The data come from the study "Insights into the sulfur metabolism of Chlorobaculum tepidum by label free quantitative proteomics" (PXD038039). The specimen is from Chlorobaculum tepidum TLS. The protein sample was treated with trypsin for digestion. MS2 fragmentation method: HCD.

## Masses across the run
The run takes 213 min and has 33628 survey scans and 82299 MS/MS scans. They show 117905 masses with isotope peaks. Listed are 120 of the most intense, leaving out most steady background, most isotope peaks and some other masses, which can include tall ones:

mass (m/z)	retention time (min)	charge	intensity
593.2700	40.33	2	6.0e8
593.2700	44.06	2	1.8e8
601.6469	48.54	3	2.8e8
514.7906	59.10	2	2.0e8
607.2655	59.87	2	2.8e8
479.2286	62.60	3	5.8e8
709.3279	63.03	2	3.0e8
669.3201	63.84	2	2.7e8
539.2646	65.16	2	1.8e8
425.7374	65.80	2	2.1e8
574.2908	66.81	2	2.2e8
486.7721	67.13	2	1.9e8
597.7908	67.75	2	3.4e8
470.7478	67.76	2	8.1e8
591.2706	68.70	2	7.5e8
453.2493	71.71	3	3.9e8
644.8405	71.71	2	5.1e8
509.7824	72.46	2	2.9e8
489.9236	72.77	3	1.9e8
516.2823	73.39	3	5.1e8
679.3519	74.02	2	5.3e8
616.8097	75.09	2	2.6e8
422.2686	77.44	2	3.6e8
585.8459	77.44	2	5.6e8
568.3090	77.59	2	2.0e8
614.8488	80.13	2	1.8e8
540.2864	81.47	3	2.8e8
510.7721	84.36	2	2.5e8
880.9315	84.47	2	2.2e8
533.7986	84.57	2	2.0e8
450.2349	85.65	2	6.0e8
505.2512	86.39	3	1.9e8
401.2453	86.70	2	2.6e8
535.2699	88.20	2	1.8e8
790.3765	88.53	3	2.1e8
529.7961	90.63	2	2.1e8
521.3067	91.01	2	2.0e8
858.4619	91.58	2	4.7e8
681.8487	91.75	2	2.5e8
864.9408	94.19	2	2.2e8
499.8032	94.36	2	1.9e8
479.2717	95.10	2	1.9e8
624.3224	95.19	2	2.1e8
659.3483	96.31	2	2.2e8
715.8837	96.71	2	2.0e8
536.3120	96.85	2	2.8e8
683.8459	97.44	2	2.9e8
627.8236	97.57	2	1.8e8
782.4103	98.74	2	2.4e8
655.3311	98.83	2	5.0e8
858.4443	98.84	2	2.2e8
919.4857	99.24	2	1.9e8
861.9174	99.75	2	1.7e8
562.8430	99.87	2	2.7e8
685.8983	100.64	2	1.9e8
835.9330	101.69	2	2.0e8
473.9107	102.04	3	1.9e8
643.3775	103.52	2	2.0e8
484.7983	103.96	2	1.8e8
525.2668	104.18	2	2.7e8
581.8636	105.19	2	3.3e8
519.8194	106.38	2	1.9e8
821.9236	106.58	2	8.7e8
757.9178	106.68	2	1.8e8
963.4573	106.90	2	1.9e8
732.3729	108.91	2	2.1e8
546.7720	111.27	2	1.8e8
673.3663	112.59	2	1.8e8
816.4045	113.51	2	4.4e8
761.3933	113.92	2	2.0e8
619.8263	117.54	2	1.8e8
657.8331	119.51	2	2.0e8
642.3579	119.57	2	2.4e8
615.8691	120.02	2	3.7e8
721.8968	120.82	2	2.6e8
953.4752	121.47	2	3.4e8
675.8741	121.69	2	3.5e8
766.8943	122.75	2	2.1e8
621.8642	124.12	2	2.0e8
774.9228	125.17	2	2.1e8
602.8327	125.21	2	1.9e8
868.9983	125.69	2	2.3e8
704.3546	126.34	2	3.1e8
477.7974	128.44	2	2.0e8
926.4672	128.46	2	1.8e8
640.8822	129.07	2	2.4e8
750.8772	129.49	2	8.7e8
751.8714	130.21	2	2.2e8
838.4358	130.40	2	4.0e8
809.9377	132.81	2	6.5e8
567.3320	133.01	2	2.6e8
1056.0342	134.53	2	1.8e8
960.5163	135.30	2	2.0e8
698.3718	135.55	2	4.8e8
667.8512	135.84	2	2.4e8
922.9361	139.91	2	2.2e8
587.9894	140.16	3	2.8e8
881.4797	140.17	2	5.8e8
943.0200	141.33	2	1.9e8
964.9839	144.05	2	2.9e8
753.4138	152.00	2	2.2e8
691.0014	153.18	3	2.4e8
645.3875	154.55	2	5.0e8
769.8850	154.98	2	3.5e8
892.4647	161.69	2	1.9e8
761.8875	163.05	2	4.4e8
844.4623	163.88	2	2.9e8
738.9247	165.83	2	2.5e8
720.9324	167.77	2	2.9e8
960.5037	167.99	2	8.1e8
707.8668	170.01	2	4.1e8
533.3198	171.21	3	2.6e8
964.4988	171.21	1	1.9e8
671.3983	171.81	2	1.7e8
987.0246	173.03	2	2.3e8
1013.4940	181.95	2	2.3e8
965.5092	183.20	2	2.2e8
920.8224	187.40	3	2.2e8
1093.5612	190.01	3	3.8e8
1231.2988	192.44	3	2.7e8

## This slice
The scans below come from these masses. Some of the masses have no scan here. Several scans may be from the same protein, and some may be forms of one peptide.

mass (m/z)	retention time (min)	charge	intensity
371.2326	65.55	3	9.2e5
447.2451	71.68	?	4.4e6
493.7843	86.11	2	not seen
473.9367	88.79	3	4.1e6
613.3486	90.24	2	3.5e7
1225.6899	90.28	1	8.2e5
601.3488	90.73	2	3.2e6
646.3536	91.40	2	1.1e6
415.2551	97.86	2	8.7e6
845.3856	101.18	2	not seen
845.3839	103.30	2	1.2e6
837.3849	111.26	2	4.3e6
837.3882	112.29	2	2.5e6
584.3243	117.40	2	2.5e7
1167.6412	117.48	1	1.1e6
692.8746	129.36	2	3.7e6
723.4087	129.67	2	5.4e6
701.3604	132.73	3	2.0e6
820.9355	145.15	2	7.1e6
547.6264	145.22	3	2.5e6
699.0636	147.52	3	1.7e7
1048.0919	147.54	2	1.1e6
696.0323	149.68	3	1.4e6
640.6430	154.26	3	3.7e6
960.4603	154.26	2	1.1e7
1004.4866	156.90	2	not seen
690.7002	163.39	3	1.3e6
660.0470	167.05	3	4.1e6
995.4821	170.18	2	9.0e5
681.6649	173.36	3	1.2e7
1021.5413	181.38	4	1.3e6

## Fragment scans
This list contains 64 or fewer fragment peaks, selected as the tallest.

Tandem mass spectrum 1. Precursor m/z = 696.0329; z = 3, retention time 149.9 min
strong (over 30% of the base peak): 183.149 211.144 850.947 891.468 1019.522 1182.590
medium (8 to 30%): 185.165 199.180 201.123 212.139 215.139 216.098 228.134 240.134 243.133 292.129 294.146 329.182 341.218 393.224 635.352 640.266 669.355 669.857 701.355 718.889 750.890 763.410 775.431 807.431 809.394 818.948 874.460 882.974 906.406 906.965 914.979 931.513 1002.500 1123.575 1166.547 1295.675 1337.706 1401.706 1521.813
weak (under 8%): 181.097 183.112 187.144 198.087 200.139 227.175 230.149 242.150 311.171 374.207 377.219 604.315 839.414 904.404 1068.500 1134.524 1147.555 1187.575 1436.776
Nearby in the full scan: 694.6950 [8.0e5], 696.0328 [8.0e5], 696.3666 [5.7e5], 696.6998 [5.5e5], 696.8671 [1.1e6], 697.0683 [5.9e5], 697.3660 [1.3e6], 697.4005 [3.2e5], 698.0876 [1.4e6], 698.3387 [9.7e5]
Sequence: GTVQSIVTIQRPFSMFM[+15.9949]K (confidence 85%) / GTVQSIVTIQRPFSM[+15.9949]FMK (confidence 5%)
Localization is not certain.
From: Carboxyl-terminal protease (prc, Q8KDJ6)
Peak identities under the best match:
* 230.149 = a3
* 240.134 = b3-H2O
* 294.146 = y2
* 377.219 = y3-CH4SO
* 669.355 = y11-CH4SO^2
* 669.857 = y11-CH4SO^2 iso1
* 701.355 = y11^2
* 718.889 = y12-CH4SO^2
* 750.890 = y12^2
* 775.431 = y13-CH4SO^2
* 807.431 = y13^2
* 818.948 = y14-CH4SO^2
* 839.414 = y7-CH4SO
* 850.947 = y14^2
* 882.974 = y15-CH4SO^2
* 914.979 = y15^2
* 1123.575 = y9-CH4SO
* 1187.575 = y9
* 1337.706 = y11-CH4SO
* 1401.706 = y11
* 1436.776 = y12-CH4SO

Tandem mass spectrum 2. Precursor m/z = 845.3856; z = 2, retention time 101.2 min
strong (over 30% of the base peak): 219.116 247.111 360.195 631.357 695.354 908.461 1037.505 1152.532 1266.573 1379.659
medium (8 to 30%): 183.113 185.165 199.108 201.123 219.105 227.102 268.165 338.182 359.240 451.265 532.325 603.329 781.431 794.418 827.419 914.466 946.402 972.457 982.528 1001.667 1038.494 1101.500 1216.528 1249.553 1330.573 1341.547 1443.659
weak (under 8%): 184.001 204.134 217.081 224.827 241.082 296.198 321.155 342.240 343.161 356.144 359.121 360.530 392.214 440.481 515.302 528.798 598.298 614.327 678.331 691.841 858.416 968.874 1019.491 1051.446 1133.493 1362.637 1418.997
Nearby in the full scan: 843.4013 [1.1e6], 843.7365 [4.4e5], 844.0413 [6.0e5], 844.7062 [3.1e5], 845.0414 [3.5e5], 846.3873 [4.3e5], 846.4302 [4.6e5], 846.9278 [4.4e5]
Sequence: M[+15.9949]VLNDENYPM[+15.9949]LYR (confidence 99%)
From: Carboxyl-terminal protease (prc, Q8KDJ6)
Peak identities:
* 183.113 = b2-CH4SO
* 219.116 = a2
* 247.111 = b2
* 296.198 = b3-CH4SO
* 321.155 = y2-NH3
* 338.182 = y2
* 343.161 = LND internal
* 359.121 = NDE internal
* 360.195 = b3
* 451.265 = y3
* 598.298 = y4
* 631.357 = y5-CH4SO
* 678.331 = y5-NH3
* 695.354 = y5
* 794.418 = y6-CH4SO
* 858.416 = y6
* 908.461 = y7-CH4SO
* 972.457 = y7
* 1037.505 = y8-CH4SO
* 1101.500 = y8
* 1152.532 = y9-CH4SO
* 1216.528 = y9
* 1266.573 = y10-CH4SO
* 1330.573 = y10
* 1379.659 = y11-CH4SO
* 1443.659 = y11

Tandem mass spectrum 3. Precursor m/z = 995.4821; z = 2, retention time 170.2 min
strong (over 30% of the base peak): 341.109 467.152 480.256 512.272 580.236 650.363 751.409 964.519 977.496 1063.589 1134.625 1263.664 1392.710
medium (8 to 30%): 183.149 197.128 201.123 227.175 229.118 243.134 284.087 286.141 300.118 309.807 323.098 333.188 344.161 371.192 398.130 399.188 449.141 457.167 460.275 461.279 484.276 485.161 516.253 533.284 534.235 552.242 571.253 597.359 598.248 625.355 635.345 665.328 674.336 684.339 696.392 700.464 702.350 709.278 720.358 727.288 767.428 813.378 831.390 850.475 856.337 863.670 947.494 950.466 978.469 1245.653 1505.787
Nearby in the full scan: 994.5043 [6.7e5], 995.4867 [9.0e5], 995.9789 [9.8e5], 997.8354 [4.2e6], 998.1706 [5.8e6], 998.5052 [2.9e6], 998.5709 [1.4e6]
Sequence: EN[-17.0265]GGGSLEEAVNVTGLFTGR (confidence 70%)
From: Carboxyl-terminal protease (prc, Q8KDJ6), if the peptide is right
Peak identities:
* 201.123 = SL internal
* 243.134 = LE internal
* 284.087 = b3
* 323.098 = b4-H2O
* 333.188 = y3
* 341.109 = b4
* 398.130 = b5
* 457.167 = a6
* 467.152 = b6-H2O
* 480.256 = y4
* 485.161 = b6
* 580.236 = b7-H2O
* 598.248 = b7
* 650.363 = y6
* 709.278 = b8-H2O
* 727.288 = b8
* 751.409 = y7
* 850.475 = y8
* 856.337 = b9
* 947.494 = y9-NH3
* 964.519 = y9
* 1063.589 = y10
* 1134.625 = y11
* 1245.653 = y12-H2O
* 1263.664 = y12
* 1392.710 = y13
* 1505.787 = y14

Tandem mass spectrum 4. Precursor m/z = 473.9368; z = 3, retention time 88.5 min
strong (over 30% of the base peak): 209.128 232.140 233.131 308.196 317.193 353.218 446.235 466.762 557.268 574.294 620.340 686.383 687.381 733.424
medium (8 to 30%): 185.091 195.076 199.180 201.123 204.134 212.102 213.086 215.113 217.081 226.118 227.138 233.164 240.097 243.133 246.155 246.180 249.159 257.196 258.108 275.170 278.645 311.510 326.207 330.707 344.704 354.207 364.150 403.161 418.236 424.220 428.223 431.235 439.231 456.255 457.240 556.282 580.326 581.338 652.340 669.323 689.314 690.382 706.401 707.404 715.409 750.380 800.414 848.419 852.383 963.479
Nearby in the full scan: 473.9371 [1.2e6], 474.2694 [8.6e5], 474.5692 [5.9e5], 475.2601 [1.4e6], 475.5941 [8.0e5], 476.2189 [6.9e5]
Sequence: KKTDFILQEAAR (confidence 99%)
From: Carboxyl-terminal protease (prc, Q8KDJ6)
Peak identities:
* 246.155 = y2
* 257.196 = b2
* 278.645 = y5-H2O^2
* 317.193 = y3
* 364.150 = TDF internal
* 428.223 = y4-H2O
* 431.235 = y11^3
* 446.235 = y4
* 556.282 = y5-H2O
* 557.268 = y5-NH3
* 574.294 = y5
* 620.340 = b5
* 687.381 = y6
* 715.409 = b6-H2O
* 733.424 = b6

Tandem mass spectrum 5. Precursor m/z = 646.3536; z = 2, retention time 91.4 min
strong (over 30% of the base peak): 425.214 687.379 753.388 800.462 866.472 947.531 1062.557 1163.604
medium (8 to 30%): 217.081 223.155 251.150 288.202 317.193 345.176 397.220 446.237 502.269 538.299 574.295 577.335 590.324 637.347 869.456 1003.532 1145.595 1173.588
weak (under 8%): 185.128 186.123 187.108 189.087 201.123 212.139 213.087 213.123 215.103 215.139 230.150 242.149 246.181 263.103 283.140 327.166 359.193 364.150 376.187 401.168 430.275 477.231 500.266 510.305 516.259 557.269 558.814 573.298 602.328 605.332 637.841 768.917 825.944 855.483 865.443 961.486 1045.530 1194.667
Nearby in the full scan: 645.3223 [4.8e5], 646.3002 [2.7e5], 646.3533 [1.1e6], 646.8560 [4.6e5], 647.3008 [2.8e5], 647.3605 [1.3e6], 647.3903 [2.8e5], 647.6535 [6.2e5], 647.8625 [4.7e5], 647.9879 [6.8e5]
Compared with scan 4, this peptide measures about 128.10 Da lighter. Recurring here: scan 4's y3, y4, y5 and y6. Moved by the same mass: scan 4's b6 to 605.332 (b5 here).
Sequence: KTDFILQEAAR (confidence 99%)
From: Carboxyl-terminal protease (prc, Q8KDJ6)
Peak identities:
* 189.087 = TD-CO internal
* 212.139 = b2-H2O
* 213.123 = b2-NH3
* 217.081 = TD internal
* 230.150 = b2
* 242.149 = LQ internal
* 263.103 = DF internal
* 317.193 = y3
* 327.166 = b3-H2O
* 345.176 = b3
* 364.150 = TDF internal
* 376.187 = DFI internal
* 446.237 = y4
* 477.231 = TDFI internal
* 557.269 = y5-NH3
* 573.298 = y10-H2O^2
* 574.295 = y5
* 577.335 = a5
* 605.332 = b5
* 637.347 = precursor-H2O^2
* 637.841 = precursor-NH3^2
* 687.379 = y6
* 800.462 = y7
* 947.531 = y8
* 1045.530 = y9-NH3
* 1062.557 = y9
* 1145.595 = y10-H2O
* 1163.604 = y10

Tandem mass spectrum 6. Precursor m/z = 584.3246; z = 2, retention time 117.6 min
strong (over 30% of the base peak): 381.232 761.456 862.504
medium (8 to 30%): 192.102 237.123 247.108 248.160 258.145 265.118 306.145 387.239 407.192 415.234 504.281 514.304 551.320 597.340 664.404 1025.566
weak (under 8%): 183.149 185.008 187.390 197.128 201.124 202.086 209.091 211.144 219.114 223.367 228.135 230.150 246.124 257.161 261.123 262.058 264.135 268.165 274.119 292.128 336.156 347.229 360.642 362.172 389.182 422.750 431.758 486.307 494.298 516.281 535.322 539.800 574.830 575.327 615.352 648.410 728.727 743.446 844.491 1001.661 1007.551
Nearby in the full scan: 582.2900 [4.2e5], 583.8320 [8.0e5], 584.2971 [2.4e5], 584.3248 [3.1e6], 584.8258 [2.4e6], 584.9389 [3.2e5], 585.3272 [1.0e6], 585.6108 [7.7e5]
Sequence: AAYTPLGFVTK (confidence 99%)
From: Carboxyl-terminal protease (prc, Q8KDJ6)
Peak identities:
* 183.149 = PL-CO internal
* 201.124 = VT internal
* 211.144 = PL internal
* 230.150 = y2-H2O
* 237.123 = YT-CO internal
* 247.108 = YT-H2O internal
* 248.160 = y2
* 265.118 = YT internal
* 268.165 = PLG internal
* 306.145 = b3
* 336.156 = AYT internal
* 347.229 = y3
* 362.172 = YTP internal
* 381.232 = y7^2
* 389.182 = b4-H2O
* 407.192 = b4
* 415.234 = PLGF internal
* 422.750 = y8-H2O^2
* 431.758 = y8^2
* 494.298 = y4
* 504.281 = y9-H2O^2
* 514.304 = PLGFV internal
* 539.800 = y10-H2O^2
* 551.320 = y5
* 615.352 = PLGFVT internal
* 664.404 = y6
* 743.446 = y7-H2O
* 761.456 = y7
* 844.491 = y8-H2O
* 862.504 = y8
* 1007.551 = y9-H2O
* 1025.566 = y9

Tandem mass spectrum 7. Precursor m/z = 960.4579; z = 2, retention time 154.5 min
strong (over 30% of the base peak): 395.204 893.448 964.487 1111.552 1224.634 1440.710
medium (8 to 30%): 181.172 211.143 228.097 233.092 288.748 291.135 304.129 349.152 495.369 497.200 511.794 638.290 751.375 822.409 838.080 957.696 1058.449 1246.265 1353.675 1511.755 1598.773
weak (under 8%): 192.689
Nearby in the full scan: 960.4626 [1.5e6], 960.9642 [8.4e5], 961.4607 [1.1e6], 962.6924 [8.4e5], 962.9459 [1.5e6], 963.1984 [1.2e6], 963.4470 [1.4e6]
Sequence: YSASASEIFAAAIQDYGR (confidence 99%)
From: Carboxyl-terminal protease (prc, Q8KDJ6)
Peak identities:
* 233.092 = b2-H2O
* 304.129 = b3-H2O
* 395.204 = y3
* 638.290 = y5
* 751.375 = y6
* 822.409 = y7
* 893.448 = y8
* 964.487 = y9
* 1111.552 = y10
* 1224.634 = y11
* 1353.675 = y12
* 1440.710 = y13
* 1511.755 = y14
* 1598.773 = y15

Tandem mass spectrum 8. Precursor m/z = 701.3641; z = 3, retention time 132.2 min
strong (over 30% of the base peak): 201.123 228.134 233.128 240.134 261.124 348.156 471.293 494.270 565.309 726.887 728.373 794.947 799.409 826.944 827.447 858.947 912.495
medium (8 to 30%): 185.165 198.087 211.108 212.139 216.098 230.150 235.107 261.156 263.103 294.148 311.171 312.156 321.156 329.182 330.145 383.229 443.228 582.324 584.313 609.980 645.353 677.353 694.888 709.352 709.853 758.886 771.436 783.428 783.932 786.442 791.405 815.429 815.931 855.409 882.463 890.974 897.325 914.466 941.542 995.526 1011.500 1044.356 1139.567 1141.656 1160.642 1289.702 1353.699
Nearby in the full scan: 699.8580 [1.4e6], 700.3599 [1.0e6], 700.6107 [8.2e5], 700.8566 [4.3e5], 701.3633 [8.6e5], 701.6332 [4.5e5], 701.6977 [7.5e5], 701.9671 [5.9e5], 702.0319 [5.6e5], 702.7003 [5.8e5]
Compared with scan 1, this peptide measures about 15.99 Da heavier. Recurring here: scan 1's y2. Moved by the same mass, divided by the ion's charge: scan 1's y11^2 to 709.352, y12^2 to 758.886, y13^2 to 815.429, y14^2 to 858.947.
Sequence: GTVQSIVTIQRPFSM[+15.9949]FM[+15.9949]K (confidence 90%)
From: Carboxyl-terminal protease (prc, Q8KDJ6)
Peak identities:
* 230.150 = a3
* 240.134 = b3-H2O
* 294.148 = y2
* 677.353 = y11-CH4SO^2
* 709.352 = y11^2
* 709.853 = y11^2 iso1
* 726.887 = y12-CH4SO^2
* 758.886 = y12^2
* 783.428 = y13-CH4SO^2
* 783.932 = y13-CH4SO^2 iso1
* 786.442 = b8
* 815.429 = y13^2
* 815.931 = y13^2 iso1
* 826.944 = y14-CH4SO^2
* 827.447 = y14-CH4SO^2 iso1
* 855.409 = y7-CH4SO
* 858.947 = y14^2
* 914.466 = y15-NH3^2
* 1139.567 = y9-CH4SO
* 1353.699 = y11-CH4SO

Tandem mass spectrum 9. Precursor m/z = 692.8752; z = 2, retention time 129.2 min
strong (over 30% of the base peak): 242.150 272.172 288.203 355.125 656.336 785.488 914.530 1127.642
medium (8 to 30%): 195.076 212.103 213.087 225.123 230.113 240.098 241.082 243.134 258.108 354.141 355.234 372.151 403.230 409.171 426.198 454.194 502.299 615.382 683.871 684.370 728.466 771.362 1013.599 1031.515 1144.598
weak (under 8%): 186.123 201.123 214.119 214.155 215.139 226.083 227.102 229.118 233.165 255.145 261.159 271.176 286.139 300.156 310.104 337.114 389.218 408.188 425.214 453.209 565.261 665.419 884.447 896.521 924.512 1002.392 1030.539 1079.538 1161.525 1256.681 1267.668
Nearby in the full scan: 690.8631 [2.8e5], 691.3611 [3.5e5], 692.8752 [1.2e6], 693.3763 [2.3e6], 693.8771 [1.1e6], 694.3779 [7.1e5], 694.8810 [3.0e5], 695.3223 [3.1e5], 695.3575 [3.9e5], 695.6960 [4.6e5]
Sequence: QENVEGIIVDLR (confidence 99%)
From: Carboxyl-terminal protease (prc, Q8KDJ6)
Peak identities:
* 186.123 = NV-CO internal
* 201.123 = VE-CO internal
* 214.119 = NV internal
* 229.118 = VE internal
* 230.113 = a2
* 240.098 = b2-H2O
* 241.082 = b2-NH3
* 258.108 = b2
* 271.176 = y2-NH3
* 286.139 = VEG internal
* 288.203 = y2
* 300.156 = EGI internal
* 354.141 = b3-H2O
* 355.125 = b3-NH3
* 372.151 = b3
* 403.230 = y3
* 453.209 = b4-H2O
* 454.194 = b4-NH3
* 502.299 = y4
* 615.382 = y5
* 683.871 = precursor-H2O^2
* 684.370 = precursor-H2O^2 iso1
* 728.466 = y6
* 785.488 = y7
* 896.521 = y8-H2O
* 914.530 = y8
* 1013.599 = y9
* 1079.538 = b10-H2O
* 1127.642 = y10
* 1256.681 = y11
Probable co-eluting peptide: IQIFLDPTADPR, charge 2, m/z 693.38; its peaks: b2 242.150, y2 272.172, b3 355.234, y6 656.336, y7 771.362, y8 884.447, y9 1031.515, y10 1144.598

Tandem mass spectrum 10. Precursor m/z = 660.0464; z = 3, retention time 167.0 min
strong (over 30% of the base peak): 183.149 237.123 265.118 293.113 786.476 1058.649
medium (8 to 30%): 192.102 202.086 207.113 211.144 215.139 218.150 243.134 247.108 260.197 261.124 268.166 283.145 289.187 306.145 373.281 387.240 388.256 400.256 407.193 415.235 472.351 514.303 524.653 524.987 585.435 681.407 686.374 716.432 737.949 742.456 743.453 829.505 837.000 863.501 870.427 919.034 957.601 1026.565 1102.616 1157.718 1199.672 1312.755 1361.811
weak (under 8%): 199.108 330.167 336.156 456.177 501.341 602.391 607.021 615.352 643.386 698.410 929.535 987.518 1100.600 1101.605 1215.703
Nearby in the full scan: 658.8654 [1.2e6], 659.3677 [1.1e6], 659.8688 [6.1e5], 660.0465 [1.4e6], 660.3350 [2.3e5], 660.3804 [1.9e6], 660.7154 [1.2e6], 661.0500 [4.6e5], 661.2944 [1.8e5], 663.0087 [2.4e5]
Compared with scan 6, the neutral mass is about 810.48 Da heavier. Shared peaks include scan 6's b3 and b4. Shifted by that mass, divided by the ion's charge: scan 6's y2 to 1058.649 (y9 here), y3 to 1157.718 (y10 here), y5 to 1361.811 (y12 here), y7^2 to 786.476 (y14^2 here), y8^2 to 837.000 (y15^2 here).
Sequence: AAYTPLGFVTKEDIVLLK (confidence 99%)
From: Carboxyl-terminal protease (prc, Q8KDJ6)
Peak identities:
* 260.197 = y2
* 268.166 = PLG internal
* 306.145 = b3
* 336.156 = AYT internal
* 373.281 = y3
* 407.193 = b4
* 415.235 = PLGF internal
* 472.351 = y4
* 514.303 = PLGFV internal
* 585.435 = y5
* 615.352 = PLGFVT internal
* 681.407 = y12^2
* 737.949 = y13^2
* 786.476 = y14^2
* 829.505 = y7
* 837.000 = y15^2
* 957.601 = y8
* 1058.649 = y9
* 1157.718 = y10
* 1361.811 = y12

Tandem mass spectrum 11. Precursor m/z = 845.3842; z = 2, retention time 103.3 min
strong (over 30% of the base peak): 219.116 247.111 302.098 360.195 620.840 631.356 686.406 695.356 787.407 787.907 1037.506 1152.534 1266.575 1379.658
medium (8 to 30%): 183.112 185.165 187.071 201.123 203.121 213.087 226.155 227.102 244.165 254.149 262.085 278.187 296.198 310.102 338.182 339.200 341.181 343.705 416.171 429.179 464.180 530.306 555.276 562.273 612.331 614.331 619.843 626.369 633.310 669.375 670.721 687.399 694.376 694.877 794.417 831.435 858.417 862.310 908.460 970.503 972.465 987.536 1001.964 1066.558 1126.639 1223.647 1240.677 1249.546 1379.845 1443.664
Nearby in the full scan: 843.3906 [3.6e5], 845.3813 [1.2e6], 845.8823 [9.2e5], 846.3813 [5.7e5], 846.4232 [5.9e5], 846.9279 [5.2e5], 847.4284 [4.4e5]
Same precursor as scan 2, but 2 min later. Recurring here: that scan's b2, b3, y2, y5, y6, y7 and y11.
Sequence: M[+15.9949]VLNDENYPM[+15.9949]LYR (confidence 99%)
From: Carboxyl-terminal protease (prc, Q8KDJ6)
Peak identities:
* 183.112 = b2-CH4SO
* 219.116 = a2
* 247.111 = b2
* 296.198 = b3-CH4SO
* 338.182 = y2
* 360.195 = b3
* 631.356 = y5-CH4SO
* 695.356 = y5
* 794.417 = y6-CH4SO
* 858.417 = y6
* 908.460 = y7-CH4SO
* 972.465 = y7
* 1037.506 = y8-CH4SO
* 1152.534 = y9-CH4SO
* 1266.575 = y10-CH4SO
* 1379.658 = y11-CH4SO
* 1443.664 = y11

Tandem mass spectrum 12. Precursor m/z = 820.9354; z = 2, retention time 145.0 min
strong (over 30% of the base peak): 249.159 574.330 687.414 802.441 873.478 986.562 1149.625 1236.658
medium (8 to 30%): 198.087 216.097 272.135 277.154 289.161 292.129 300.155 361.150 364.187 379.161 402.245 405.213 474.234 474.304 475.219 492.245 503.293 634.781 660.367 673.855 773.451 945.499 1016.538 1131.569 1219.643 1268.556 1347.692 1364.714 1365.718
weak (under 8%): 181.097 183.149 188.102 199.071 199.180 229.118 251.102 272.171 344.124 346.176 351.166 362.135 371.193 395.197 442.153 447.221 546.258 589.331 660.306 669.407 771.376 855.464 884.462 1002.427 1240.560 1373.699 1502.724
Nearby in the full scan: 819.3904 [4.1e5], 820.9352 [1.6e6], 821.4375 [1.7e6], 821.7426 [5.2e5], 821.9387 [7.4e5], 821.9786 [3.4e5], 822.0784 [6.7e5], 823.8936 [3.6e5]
Sequence: LYQSYLADLATLNR (confidence 99%)
From: Carboxyl-terminal protease (prc, Q8KDJ6)
Peak identities:
* 188.102 = QS-CO internal
* 198.087 = QS-H2O internal
* 216.097 = QS internal
* 229.118 = DL internal
* 249.159 = a2
* 251.102 = SY internal
* 272.135 = y2-NH3
* 277.154 = b2
* 289.161 = y2
* 292.129 = YQ internal
* 300.155 = LAD internal
* 346.176 = SYL-H2O internal
* 361.150 = YQS-H2O internal
* 364.187 = SYL internal
* 371.193 = ADLA internal
* 379.161 = YQS internal
* 402.245 = y3
* 405.213 = b3
* 474.234 = b4-H2O
* 475.219 = b4-NH3
* 492.245 = b4
* 503.293 = y4
* 574.330 = y5
* 669.407 = y6-H2O
* 673.855 = y12-H2O^2
* 687.414 = y6
* 802.441 = y7
* 855.464 = y8-H2O
* 873.478 = y8
* 986.562 = y9
* 1149.625 = y10
* 1236.658 = y11
* 1347.692 = y12-NH3
* 1364.714 = y12
* 1365.718 = y12 iso1

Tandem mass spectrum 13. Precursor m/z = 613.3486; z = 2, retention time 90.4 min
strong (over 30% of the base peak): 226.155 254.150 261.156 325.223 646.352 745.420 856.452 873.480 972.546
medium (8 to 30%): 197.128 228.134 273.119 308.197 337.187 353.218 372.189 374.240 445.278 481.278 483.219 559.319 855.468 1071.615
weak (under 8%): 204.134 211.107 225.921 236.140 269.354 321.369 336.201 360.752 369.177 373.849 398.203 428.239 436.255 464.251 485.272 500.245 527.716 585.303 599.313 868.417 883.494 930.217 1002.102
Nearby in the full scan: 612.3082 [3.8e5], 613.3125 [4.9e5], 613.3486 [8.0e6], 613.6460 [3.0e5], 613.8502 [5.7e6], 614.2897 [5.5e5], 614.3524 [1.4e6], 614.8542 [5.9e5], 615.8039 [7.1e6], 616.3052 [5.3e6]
Sequence: GPVVQVSNALGGK (confidence 99%)
From: Carboxyl-terminal protease (prc, Q8KDJ6)
Peak identities:
* 197.128 = PV internal
* 204.134 = y2
* 226.155 = a3
* 228.134 = VQ internal
* 236.140 = b3-H2O
* 254.150 = b3
* 261.156 = y3
* 273.119 = SNA internal
* 325.223 = a4
* 353.218 = b4
* 372.189 = VSNA internal
* 374.240 = y4
* 428.239 = y9-H2O^2
* 445.278 = y5
* 464.251 = b5-NH3
* 481.278 = b5
* 559.319 = y6
* 646.352 = y7
* 745.420 = y8
* 855.468 = y9-H2O
* 856.452 = y9-NH3
* 873.480 = y9
* 972.546 = y10
* 1071.615 = y11

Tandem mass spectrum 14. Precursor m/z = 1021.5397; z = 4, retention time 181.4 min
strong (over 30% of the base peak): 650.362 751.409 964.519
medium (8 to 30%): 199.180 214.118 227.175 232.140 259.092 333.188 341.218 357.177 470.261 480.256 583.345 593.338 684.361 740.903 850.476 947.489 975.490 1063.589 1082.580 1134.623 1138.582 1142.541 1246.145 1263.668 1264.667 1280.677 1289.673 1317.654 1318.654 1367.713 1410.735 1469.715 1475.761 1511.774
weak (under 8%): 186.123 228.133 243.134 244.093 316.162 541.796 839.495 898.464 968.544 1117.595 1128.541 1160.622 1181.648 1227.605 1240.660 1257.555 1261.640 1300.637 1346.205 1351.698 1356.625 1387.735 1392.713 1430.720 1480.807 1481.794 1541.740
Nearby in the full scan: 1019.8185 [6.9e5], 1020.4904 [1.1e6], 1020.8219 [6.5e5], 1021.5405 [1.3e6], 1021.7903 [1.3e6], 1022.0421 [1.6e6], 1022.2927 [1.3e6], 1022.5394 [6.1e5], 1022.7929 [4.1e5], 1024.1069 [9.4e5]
Sequence: IINELKQENVEGIIVDLRENGGGSLEEAVNVTGLFTGR (confidence 99%)
From: Carboxyl-terminal protease (prc, Q8KDJ6)
Peak identities:
* 186.123 = NV-CO internal
* 199.180 = a2
* 214.118 = NV internal
* 227.175 = b2
* 228.133 = IN internal
* 232.140 = y2
* 243.134 = EL internal
* 244.093 = NE internal
* 259.092 = EE internal
* 316.162 = y3-NH3
* 333.188 = y3
* 341.218 = b3
* 357.177 = INE internal
* 470.261 = b4
* 480.256 = y4
* 541.796 = b9^2
* 583.345 = b5
* 593.338 = y5
* 650.362 = y6
* 684.361 = b12^2
* 740.903 = b13^2
* 751.409 = y7
* 839.495 = b7
* 850.476 = y8
* 947.489 = y9-NH3
* 964.519 = y9
* 968.544 = b8
* 1063.589 = y10
* 1082.580 = b9
* 1117.595 = y11-NH3
* 1134.623 = y11
* 1138.582 = y22^2
* 1160.622 = b20^2
* 1181.648 = b10
* 1263.668 = y12
* 1264.667 = y12 iso1
* 1280.677 = b24-H2O^2
* 1289.673 = b24^2
* 1346.205 = b25^2
* 1367.713 = b12
* 1392.713 = y13
* 1410.735 = b26^2
* 1480.807 = b13

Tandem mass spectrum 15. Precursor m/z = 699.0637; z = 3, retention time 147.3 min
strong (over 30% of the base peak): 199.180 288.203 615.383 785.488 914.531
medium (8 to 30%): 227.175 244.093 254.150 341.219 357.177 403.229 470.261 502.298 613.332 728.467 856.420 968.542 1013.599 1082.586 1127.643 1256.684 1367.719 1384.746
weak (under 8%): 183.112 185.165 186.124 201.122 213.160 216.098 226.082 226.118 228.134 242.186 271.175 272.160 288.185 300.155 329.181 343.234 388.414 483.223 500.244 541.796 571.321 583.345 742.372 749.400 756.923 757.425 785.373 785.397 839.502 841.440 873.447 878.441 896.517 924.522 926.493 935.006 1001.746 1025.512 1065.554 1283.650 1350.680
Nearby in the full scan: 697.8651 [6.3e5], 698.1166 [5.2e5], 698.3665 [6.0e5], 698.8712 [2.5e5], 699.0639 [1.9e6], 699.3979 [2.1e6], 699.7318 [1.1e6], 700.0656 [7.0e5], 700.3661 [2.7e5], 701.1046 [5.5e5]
Relative to scan 9, this peptide measures about 710.43 Da heavier. Shared peaks include scan 9's y4, y5, y6, y7, y8, y9, y10 and y11. Shifted by that mass: that scan's b2 to 968.542 (b8 here), b3 to 1082.586 (b9 here).
Sequence: IINELKQENVEGIIVDLR (confidence 99%)
From: Carboxyl-terminal protease (prc, Q8KDJ6)
Peak identities:
* 185.165 = IV-CO internal
* 199.180 = a2
* 213.160 = IV internal
* 216.098 = NE-CO internal
* 226.082 = NE-H2O internal
* 227.175 = b2
* 228.134 = IN internal
* 242.186 = LK internal
* 244.093 = NE internal
* 271.175 = y2-NH3
* 288.203 = y2
* 300.155 = EGI internal
* 341.219 = b3
* 357.177 = INE internal
* 403.229 = y3
* 470.261 = b4
* 500.244 = KQEN internal
* 502.298 = y4
* 541.796 = b9^2
* 583.345 = b5
* 615.383 = y5
* 728.467 = y6
* 756.923 = y13^2
* 757.425 = y13^2 iso1
* 785.488 = y7
* 839.502 = b7
* 896.517 = y8-H2O
* 914.531 = y8
* 926.493 = y16-NH3^2
* 935.006 = y16^2
* 968.542 = b8
* 1013.599 = y9
* 1065.554 = b9-NH3
* 1082.586 = b9
* 1127.643 = y10
* 1256.684 = y11
* 1350.680 = b12-NH3
* 1367.719 = b12
* 1384.746 = y12

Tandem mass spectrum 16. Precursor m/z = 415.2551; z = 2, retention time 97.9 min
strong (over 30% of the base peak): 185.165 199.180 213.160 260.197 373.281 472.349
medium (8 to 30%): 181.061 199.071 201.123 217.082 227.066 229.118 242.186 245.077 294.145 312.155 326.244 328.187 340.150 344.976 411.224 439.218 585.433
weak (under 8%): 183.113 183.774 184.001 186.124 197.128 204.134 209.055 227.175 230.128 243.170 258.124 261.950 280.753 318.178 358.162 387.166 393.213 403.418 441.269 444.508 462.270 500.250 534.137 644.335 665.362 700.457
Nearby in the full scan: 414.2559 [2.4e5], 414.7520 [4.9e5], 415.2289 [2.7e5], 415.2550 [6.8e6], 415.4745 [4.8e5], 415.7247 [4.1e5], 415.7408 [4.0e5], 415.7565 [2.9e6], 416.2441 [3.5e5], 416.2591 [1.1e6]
Against scan 10, the neutral mass is about 1148.62 Da lighter. The peaks in common include scan 10's y2, y3, y4 and y5.
Sequence: EDIVLLK (confidence 99%)
From: Carboxyl-terminal protease (prc, Q8KDJ6)
Peak identities:
* 185.165 = IV-CO internal
* 199.180 = LL-CO internal
* 201.123 = DI-CO internal
* 213.160 = IV internal
* 217.082 = a2
* 227.066 = b2-H2O
* 227.175 = LL internal
* 229.118 = DI internal
* 242.186 = y2-H2O
* 243.170 = y2-NH3
* 245.077 = b2
* 260.197 = y2
* 326.244 = IVL internal
* 328.187 = DIV internal
* 340.150 = b3-H2O
* 358.162 = b3
* 373.281 = y3
* 439.218 = b4-H2O
* 441.269 = DIVL internal
* 472.349 = y4
* 585.433 = y5
* 700.457 = y6

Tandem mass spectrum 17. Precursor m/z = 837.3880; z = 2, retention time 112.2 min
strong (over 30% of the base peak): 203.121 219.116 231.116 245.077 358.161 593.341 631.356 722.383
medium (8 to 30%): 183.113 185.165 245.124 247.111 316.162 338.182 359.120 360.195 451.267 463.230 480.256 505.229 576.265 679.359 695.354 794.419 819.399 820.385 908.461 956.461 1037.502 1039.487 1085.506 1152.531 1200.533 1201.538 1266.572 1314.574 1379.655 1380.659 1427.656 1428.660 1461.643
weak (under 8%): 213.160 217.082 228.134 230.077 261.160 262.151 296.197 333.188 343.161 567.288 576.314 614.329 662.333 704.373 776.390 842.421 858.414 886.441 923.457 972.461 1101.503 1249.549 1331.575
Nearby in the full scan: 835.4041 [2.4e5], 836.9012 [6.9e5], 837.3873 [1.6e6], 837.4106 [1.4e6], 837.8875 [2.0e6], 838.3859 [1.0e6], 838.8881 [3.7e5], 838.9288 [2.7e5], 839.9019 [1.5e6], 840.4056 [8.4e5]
Against scan 11, the neutral mass is about 15.99 Da lighter. Shared peaks include scan 11's b2, b3 and y2. Moved by the same mass: that scan's y5 to 679.359, y6 to 842.421, y7 to 956.461, y11 to 1427.656.
Sequence: M[+15.9949]VLNDENYPMLYR (confidence 99%)
From: Carboxyl-terminal protease (prc, Q8KDJ6)
Peak identities:
* 183.113 = b2-CH4SO
* 219.116 = a2
* 247.111 = b2
* 296.197 = b3-CH4SO
* 338.182 = y2
* 360.195 = b3
* 451.267 = y3
* 662.333 = y5-NH3
* 679.359 = y5
* 842.421 = y6
* 956.461 = y7
* 1085.506 = y8
* 1200.533 = y9
* 1314.574 = y10
* 1427.656 = y11
* 1428.660 = y11 iso1

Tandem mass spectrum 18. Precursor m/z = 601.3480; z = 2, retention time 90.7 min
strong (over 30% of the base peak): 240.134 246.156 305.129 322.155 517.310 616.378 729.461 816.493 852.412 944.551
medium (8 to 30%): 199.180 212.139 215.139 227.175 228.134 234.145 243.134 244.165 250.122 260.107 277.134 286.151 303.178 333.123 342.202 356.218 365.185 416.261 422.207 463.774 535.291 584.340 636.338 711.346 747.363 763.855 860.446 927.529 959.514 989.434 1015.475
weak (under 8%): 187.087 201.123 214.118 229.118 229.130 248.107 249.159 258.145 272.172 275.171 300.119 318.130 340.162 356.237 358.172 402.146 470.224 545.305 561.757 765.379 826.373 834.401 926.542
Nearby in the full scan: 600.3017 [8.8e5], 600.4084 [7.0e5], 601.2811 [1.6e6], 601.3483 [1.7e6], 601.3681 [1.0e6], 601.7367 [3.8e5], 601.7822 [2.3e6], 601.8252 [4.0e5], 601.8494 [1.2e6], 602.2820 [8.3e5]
Sequence: GTVQSIVTIQR (confidence 99%)
From: Carboxyl-terminal protease (prc, Q8KDJ6)
Peak identities:
* 240.134 = b3-H2O
* 258.145 = b3
* 286.151 = y2-NH3
* 303.178 = y2
* 416.261 = y3
* 463.774 = y8-H2O^2
* 517.310 = y4
* 616.378 = y5
* 729.461 = y6
* 816.493 = y7
* 926.542 = y8-H2O
* 927.529 = y8-NH3
* 944.551 = y8

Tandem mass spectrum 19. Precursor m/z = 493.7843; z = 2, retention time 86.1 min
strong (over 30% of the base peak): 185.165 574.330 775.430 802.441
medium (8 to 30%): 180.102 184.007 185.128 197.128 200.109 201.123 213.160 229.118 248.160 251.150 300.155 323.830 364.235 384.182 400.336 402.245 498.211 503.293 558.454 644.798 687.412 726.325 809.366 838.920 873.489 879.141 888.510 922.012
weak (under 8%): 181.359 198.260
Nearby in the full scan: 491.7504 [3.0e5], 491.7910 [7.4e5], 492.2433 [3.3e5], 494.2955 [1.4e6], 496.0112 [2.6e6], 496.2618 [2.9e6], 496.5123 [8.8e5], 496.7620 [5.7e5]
Against scan 12, this peptide measures about 654.30 Da lighter. The peaks in common include that scan's y3, y4, y5, y6 and y7.
Sequence: LADLATLNR (confidence 99%)
From: Carboxyl-terminal protease (prc, Q8KDJ6)
Peak identities:
* 185.128 = b2
* 300.155 = b3
* 402.245 = y3
* 503.293 = y4
* 574.330 = y5
* 687.412 = y6
* 802.441 = y7

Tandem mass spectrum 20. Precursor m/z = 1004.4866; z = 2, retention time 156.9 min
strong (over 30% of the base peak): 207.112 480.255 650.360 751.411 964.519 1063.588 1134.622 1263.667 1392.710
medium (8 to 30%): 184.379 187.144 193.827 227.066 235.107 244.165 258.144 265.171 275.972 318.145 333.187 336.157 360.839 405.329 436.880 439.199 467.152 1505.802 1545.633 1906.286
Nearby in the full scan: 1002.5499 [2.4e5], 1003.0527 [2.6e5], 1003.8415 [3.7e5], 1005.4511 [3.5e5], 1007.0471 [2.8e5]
Against scan 14, the neutral mass is about 2075.17 Da lighter. Shared peaks include scan 14's y4, y6, y7, y9, y10, y11, y12 and y13.
Sequence: EN[+0.9840]GGGSLEEAVNVTGLFTGR (confidence 90%)
From: Carboxyl-terminal protease (prc, Q8KDJ6)
Peak identities:
* 227.066 = b2-H2O
* 258.144 = GSL internal
* 333.187 = y3
* 480.255 = y4
* 650.360 = y6
* 751.411 = y7
* 964.519 = y9
* 1063.588 = y10
* 1134.622 = y11
* 1263.667 = y12
* 1392.710 = y13
* 1505.802 = y14

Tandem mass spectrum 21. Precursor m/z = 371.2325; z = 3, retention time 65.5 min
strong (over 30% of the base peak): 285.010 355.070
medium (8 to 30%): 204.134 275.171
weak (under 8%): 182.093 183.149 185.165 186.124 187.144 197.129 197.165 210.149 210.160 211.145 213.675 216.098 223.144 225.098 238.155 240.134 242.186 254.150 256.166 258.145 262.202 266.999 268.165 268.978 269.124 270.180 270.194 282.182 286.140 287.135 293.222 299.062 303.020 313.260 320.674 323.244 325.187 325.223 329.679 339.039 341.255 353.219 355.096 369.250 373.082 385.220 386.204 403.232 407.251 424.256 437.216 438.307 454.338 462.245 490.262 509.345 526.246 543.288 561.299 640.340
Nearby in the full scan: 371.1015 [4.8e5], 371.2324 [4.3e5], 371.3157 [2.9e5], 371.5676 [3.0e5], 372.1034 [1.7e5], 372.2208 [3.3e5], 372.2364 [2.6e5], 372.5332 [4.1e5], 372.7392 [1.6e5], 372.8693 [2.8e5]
Sequence: LKVLPASQAGK (confidence 99%)
From: Carboxyl-terminal protease (prc, Q8KDJ6)
Peak identities:
* 186.124 = y2-H2O
* 204.134 = y2
* 242.186 = b2
* 258.145 = y3-NH3
* 275.171 = y3
* 313.260 = a3
* 320.674 = y7-H2O^2
* 323.244 = b3-H2O
* 329.679 = y7^2
* 341.255 = b3
* 385.220 = y4-H2O
* 386.204 = y4-NH3
* 403.232 = y4
* 454.338 = b4
* 490.262 = y5
* 543.288 = y6-H2O
* 561.299 = y6
* 640.340 = y7-H2O

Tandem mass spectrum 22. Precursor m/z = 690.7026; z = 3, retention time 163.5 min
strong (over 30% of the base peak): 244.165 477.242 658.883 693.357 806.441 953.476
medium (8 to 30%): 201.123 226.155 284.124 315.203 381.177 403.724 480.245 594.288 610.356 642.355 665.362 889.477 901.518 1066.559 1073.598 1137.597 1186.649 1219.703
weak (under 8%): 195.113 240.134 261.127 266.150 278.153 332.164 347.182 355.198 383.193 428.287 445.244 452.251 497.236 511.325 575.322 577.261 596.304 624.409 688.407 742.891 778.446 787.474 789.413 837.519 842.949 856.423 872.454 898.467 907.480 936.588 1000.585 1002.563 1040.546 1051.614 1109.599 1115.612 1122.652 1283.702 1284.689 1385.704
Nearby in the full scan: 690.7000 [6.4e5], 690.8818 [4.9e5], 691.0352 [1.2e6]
Against scan 1, the neutral mass is about 15.99 Da lighter. Moved by the same mass, divided by the ion's charge: that scan's y2 to 278.153, y11 to 1385.704, y11^2 to 693.357, y12^2 to 742.891, y14^2 to 842.949.
Sequence: GTVQSIVTIQRPFSMFMK (confidence 60%)
From: Carboxyl-terminal protease (prc, Q8KDJ6), if the peptide is right
Peak identities:
* 240.134 = b3-H2O
* 261.127 = y2-NH3
* 278.153 = y2
* 693.357 = y11^2
* 742.891 = y12^2
* 842.949 = y14^2
* 898.467 = y15-NH3^2
* 1385.704 = y11

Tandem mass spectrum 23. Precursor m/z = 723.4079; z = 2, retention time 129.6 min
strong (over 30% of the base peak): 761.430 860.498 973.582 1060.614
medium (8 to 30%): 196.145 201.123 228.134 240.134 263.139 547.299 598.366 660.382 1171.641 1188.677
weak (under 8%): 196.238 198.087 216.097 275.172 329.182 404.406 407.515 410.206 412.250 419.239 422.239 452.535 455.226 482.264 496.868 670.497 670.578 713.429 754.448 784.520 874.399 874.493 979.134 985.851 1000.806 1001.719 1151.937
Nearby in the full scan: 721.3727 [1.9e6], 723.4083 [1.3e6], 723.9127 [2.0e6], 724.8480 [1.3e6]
Compared with scan 18, the neutral mass is about 244.12 Da heavier. Moved by the same mass: that scan's y2 to 547.299 (y4 here), y3 to 660.382 (y5 here), y4 to 761.430 (y6 here), y5 to 860.498 (y7 here), y6 to 973.582 (y8 here).
Sequence: GTVQSIVTIQRPF (confidence 99%)
From: Carboxyl-terminal protease (prc, Q8KDJ6)
Peak identities:
* 198.087 = QS-H2O internal
* 201.123 = TV internal
* 216.097 = QS internal
* 228.134 = VQ internal
* 240.134 = b3-H2O
* 263.139 = y2
* 329.182 = TVQ internal
* 419.239 = y3
* 422.239 = y7-NH3^2
* 455.226 = b5-H2O
* 547.299 = y4
* 660.382 = y5
* 761.430 = y6
* 860.498 = y7
* 973.582 = y8
* 1060.614 = y9
* 1171.641 = y10-NH3
* 1188.677 = y10

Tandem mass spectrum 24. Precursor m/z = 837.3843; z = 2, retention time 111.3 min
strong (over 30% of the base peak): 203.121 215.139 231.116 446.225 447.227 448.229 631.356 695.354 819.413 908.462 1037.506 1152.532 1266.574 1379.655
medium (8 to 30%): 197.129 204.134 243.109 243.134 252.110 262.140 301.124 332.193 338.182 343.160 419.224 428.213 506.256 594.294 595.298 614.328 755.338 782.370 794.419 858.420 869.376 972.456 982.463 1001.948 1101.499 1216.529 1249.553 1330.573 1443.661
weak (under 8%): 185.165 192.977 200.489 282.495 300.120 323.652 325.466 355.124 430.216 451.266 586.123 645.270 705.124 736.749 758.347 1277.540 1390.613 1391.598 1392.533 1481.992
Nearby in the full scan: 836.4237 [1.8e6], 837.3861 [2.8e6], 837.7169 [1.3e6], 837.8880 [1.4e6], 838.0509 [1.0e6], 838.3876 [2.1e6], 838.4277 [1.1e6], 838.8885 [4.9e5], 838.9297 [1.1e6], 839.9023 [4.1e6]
Relative to scan 11, the neutral mass is about 16.00 Da lighter. Shared peaks include scan 11's y2, y5, y6, y7 and y11. Moved by the same mass: that scan's b2 to 231.116.
Sequence: MVLNDENYPM[+15.9949]LYR (confidence 99%)
From: Carboxyl-terminal protease (prc, Q8KDJ6)
Peak identities:
* 203.121 = a2
* 231.116 = b2
* 338.182 = y2
* 343.160 = LND internal
* 451.266 = y3
* 631.356 = y5-CH4SO
* 695.354 = y5
* 794.419 = y6-CH4SO
* 858.420 = y6
* 908.462 = y7-CH4SO
* 972.456 = y7
* 1037.506 = y8-CH4SO
* 1101.499 = y8
* 1152.532 = y9-CH4SO
* 1216.529 = y9
* 1266.574 = y10-CH4SO
* 1330.573 = y10
* 1379.655 = y11-CH4SO
* 1443.661 = y11

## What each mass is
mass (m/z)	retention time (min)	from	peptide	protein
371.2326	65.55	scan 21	LKVLPASQAGK	prc
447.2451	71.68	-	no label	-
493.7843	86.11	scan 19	LADLATLNR	prc
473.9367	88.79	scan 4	KKTDFILQEAAR	prc
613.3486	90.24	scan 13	GPVVQVSNALGGK	prc
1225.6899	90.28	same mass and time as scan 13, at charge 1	GPVVQVSNALGGK	prc
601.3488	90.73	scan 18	GTVQSIVTIQR	prc
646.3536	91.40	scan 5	KTDFILQEAAR	prc
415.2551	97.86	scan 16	EDIVLLK	prc
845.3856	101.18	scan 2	M[+15.9949]VLNDENYPM[+15.9949]LYR	prc
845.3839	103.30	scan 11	M[+15.9949]VLNDENYPM[+15.9949]LYR	prc
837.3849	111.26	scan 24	MVLNDENYPM[+15.9949]LYR	prc
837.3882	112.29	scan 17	M[+15.9949]VLNDENYPMLYR	prc
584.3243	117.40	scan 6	AAYTPLGFVTK	prc
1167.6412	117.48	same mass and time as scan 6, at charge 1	AAYTPLGFVTK	prc
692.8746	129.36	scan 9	QENVEGIIVDLR	prc
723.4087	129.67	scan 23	GTVQSIVTIQRPF	prc
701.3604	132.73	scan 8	GTVQSIVTIQRPFSM[+15.9949]FM[+15.9949]K	prc
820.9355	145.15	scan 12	LYQSYLADLATLNR	prc
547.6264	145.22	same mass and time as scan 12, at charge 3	LYQSYLADLATLNR	prc
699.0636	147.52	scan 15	IINELKQENVEGIIVDLR	prc
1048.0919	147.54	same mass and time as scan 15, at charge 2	IINELKQENVEGIIVDLR	prc
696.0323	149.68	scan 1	GTVQSIVTIQRPFSMFM[+15.9949]K (site uncertain)	prc
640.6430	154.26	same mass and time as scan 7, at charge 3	YSASASEIFAAAIQDYGR	prc
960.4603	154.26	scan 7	YSASASEIFAAAIQDYGR	prc
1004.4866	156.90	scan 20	EN[+0.9840]GGGSLEEAVNVTGLFTGR	prc
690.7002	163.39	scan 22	GTVQSIVTIQRPFSMFMK (uncertain)	prc, if the peptide is right
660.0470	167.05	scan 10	AAYTPLGFVTKEDIVLLK	prc
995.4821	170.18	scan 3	EN[-17.0265]GGGSLEEAVNVTGLFTGR (uncertain)	prc, if the peptide is right
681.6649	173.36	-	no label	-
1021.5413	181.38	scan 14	IINELKQENVEGIIVDLRENGGGSLEEAVNVTGLFTGR	prc

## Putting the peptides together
- Scans 1, 2, 4, 5, 6, 7, 8, 9, 10, 11, 12, 13, 14, 15, 16, 17, 18, 19, 20, 21, 23 and 24: 18 peptides of Carboxyl-terminal protease (prc, Q8KDJ6). These scans cover residues 299-309, 373-436, 446-463, 475-492, 551-568, 580-593 and 632-643 of its 675 residues. Scans 3 and 22 may belong here too.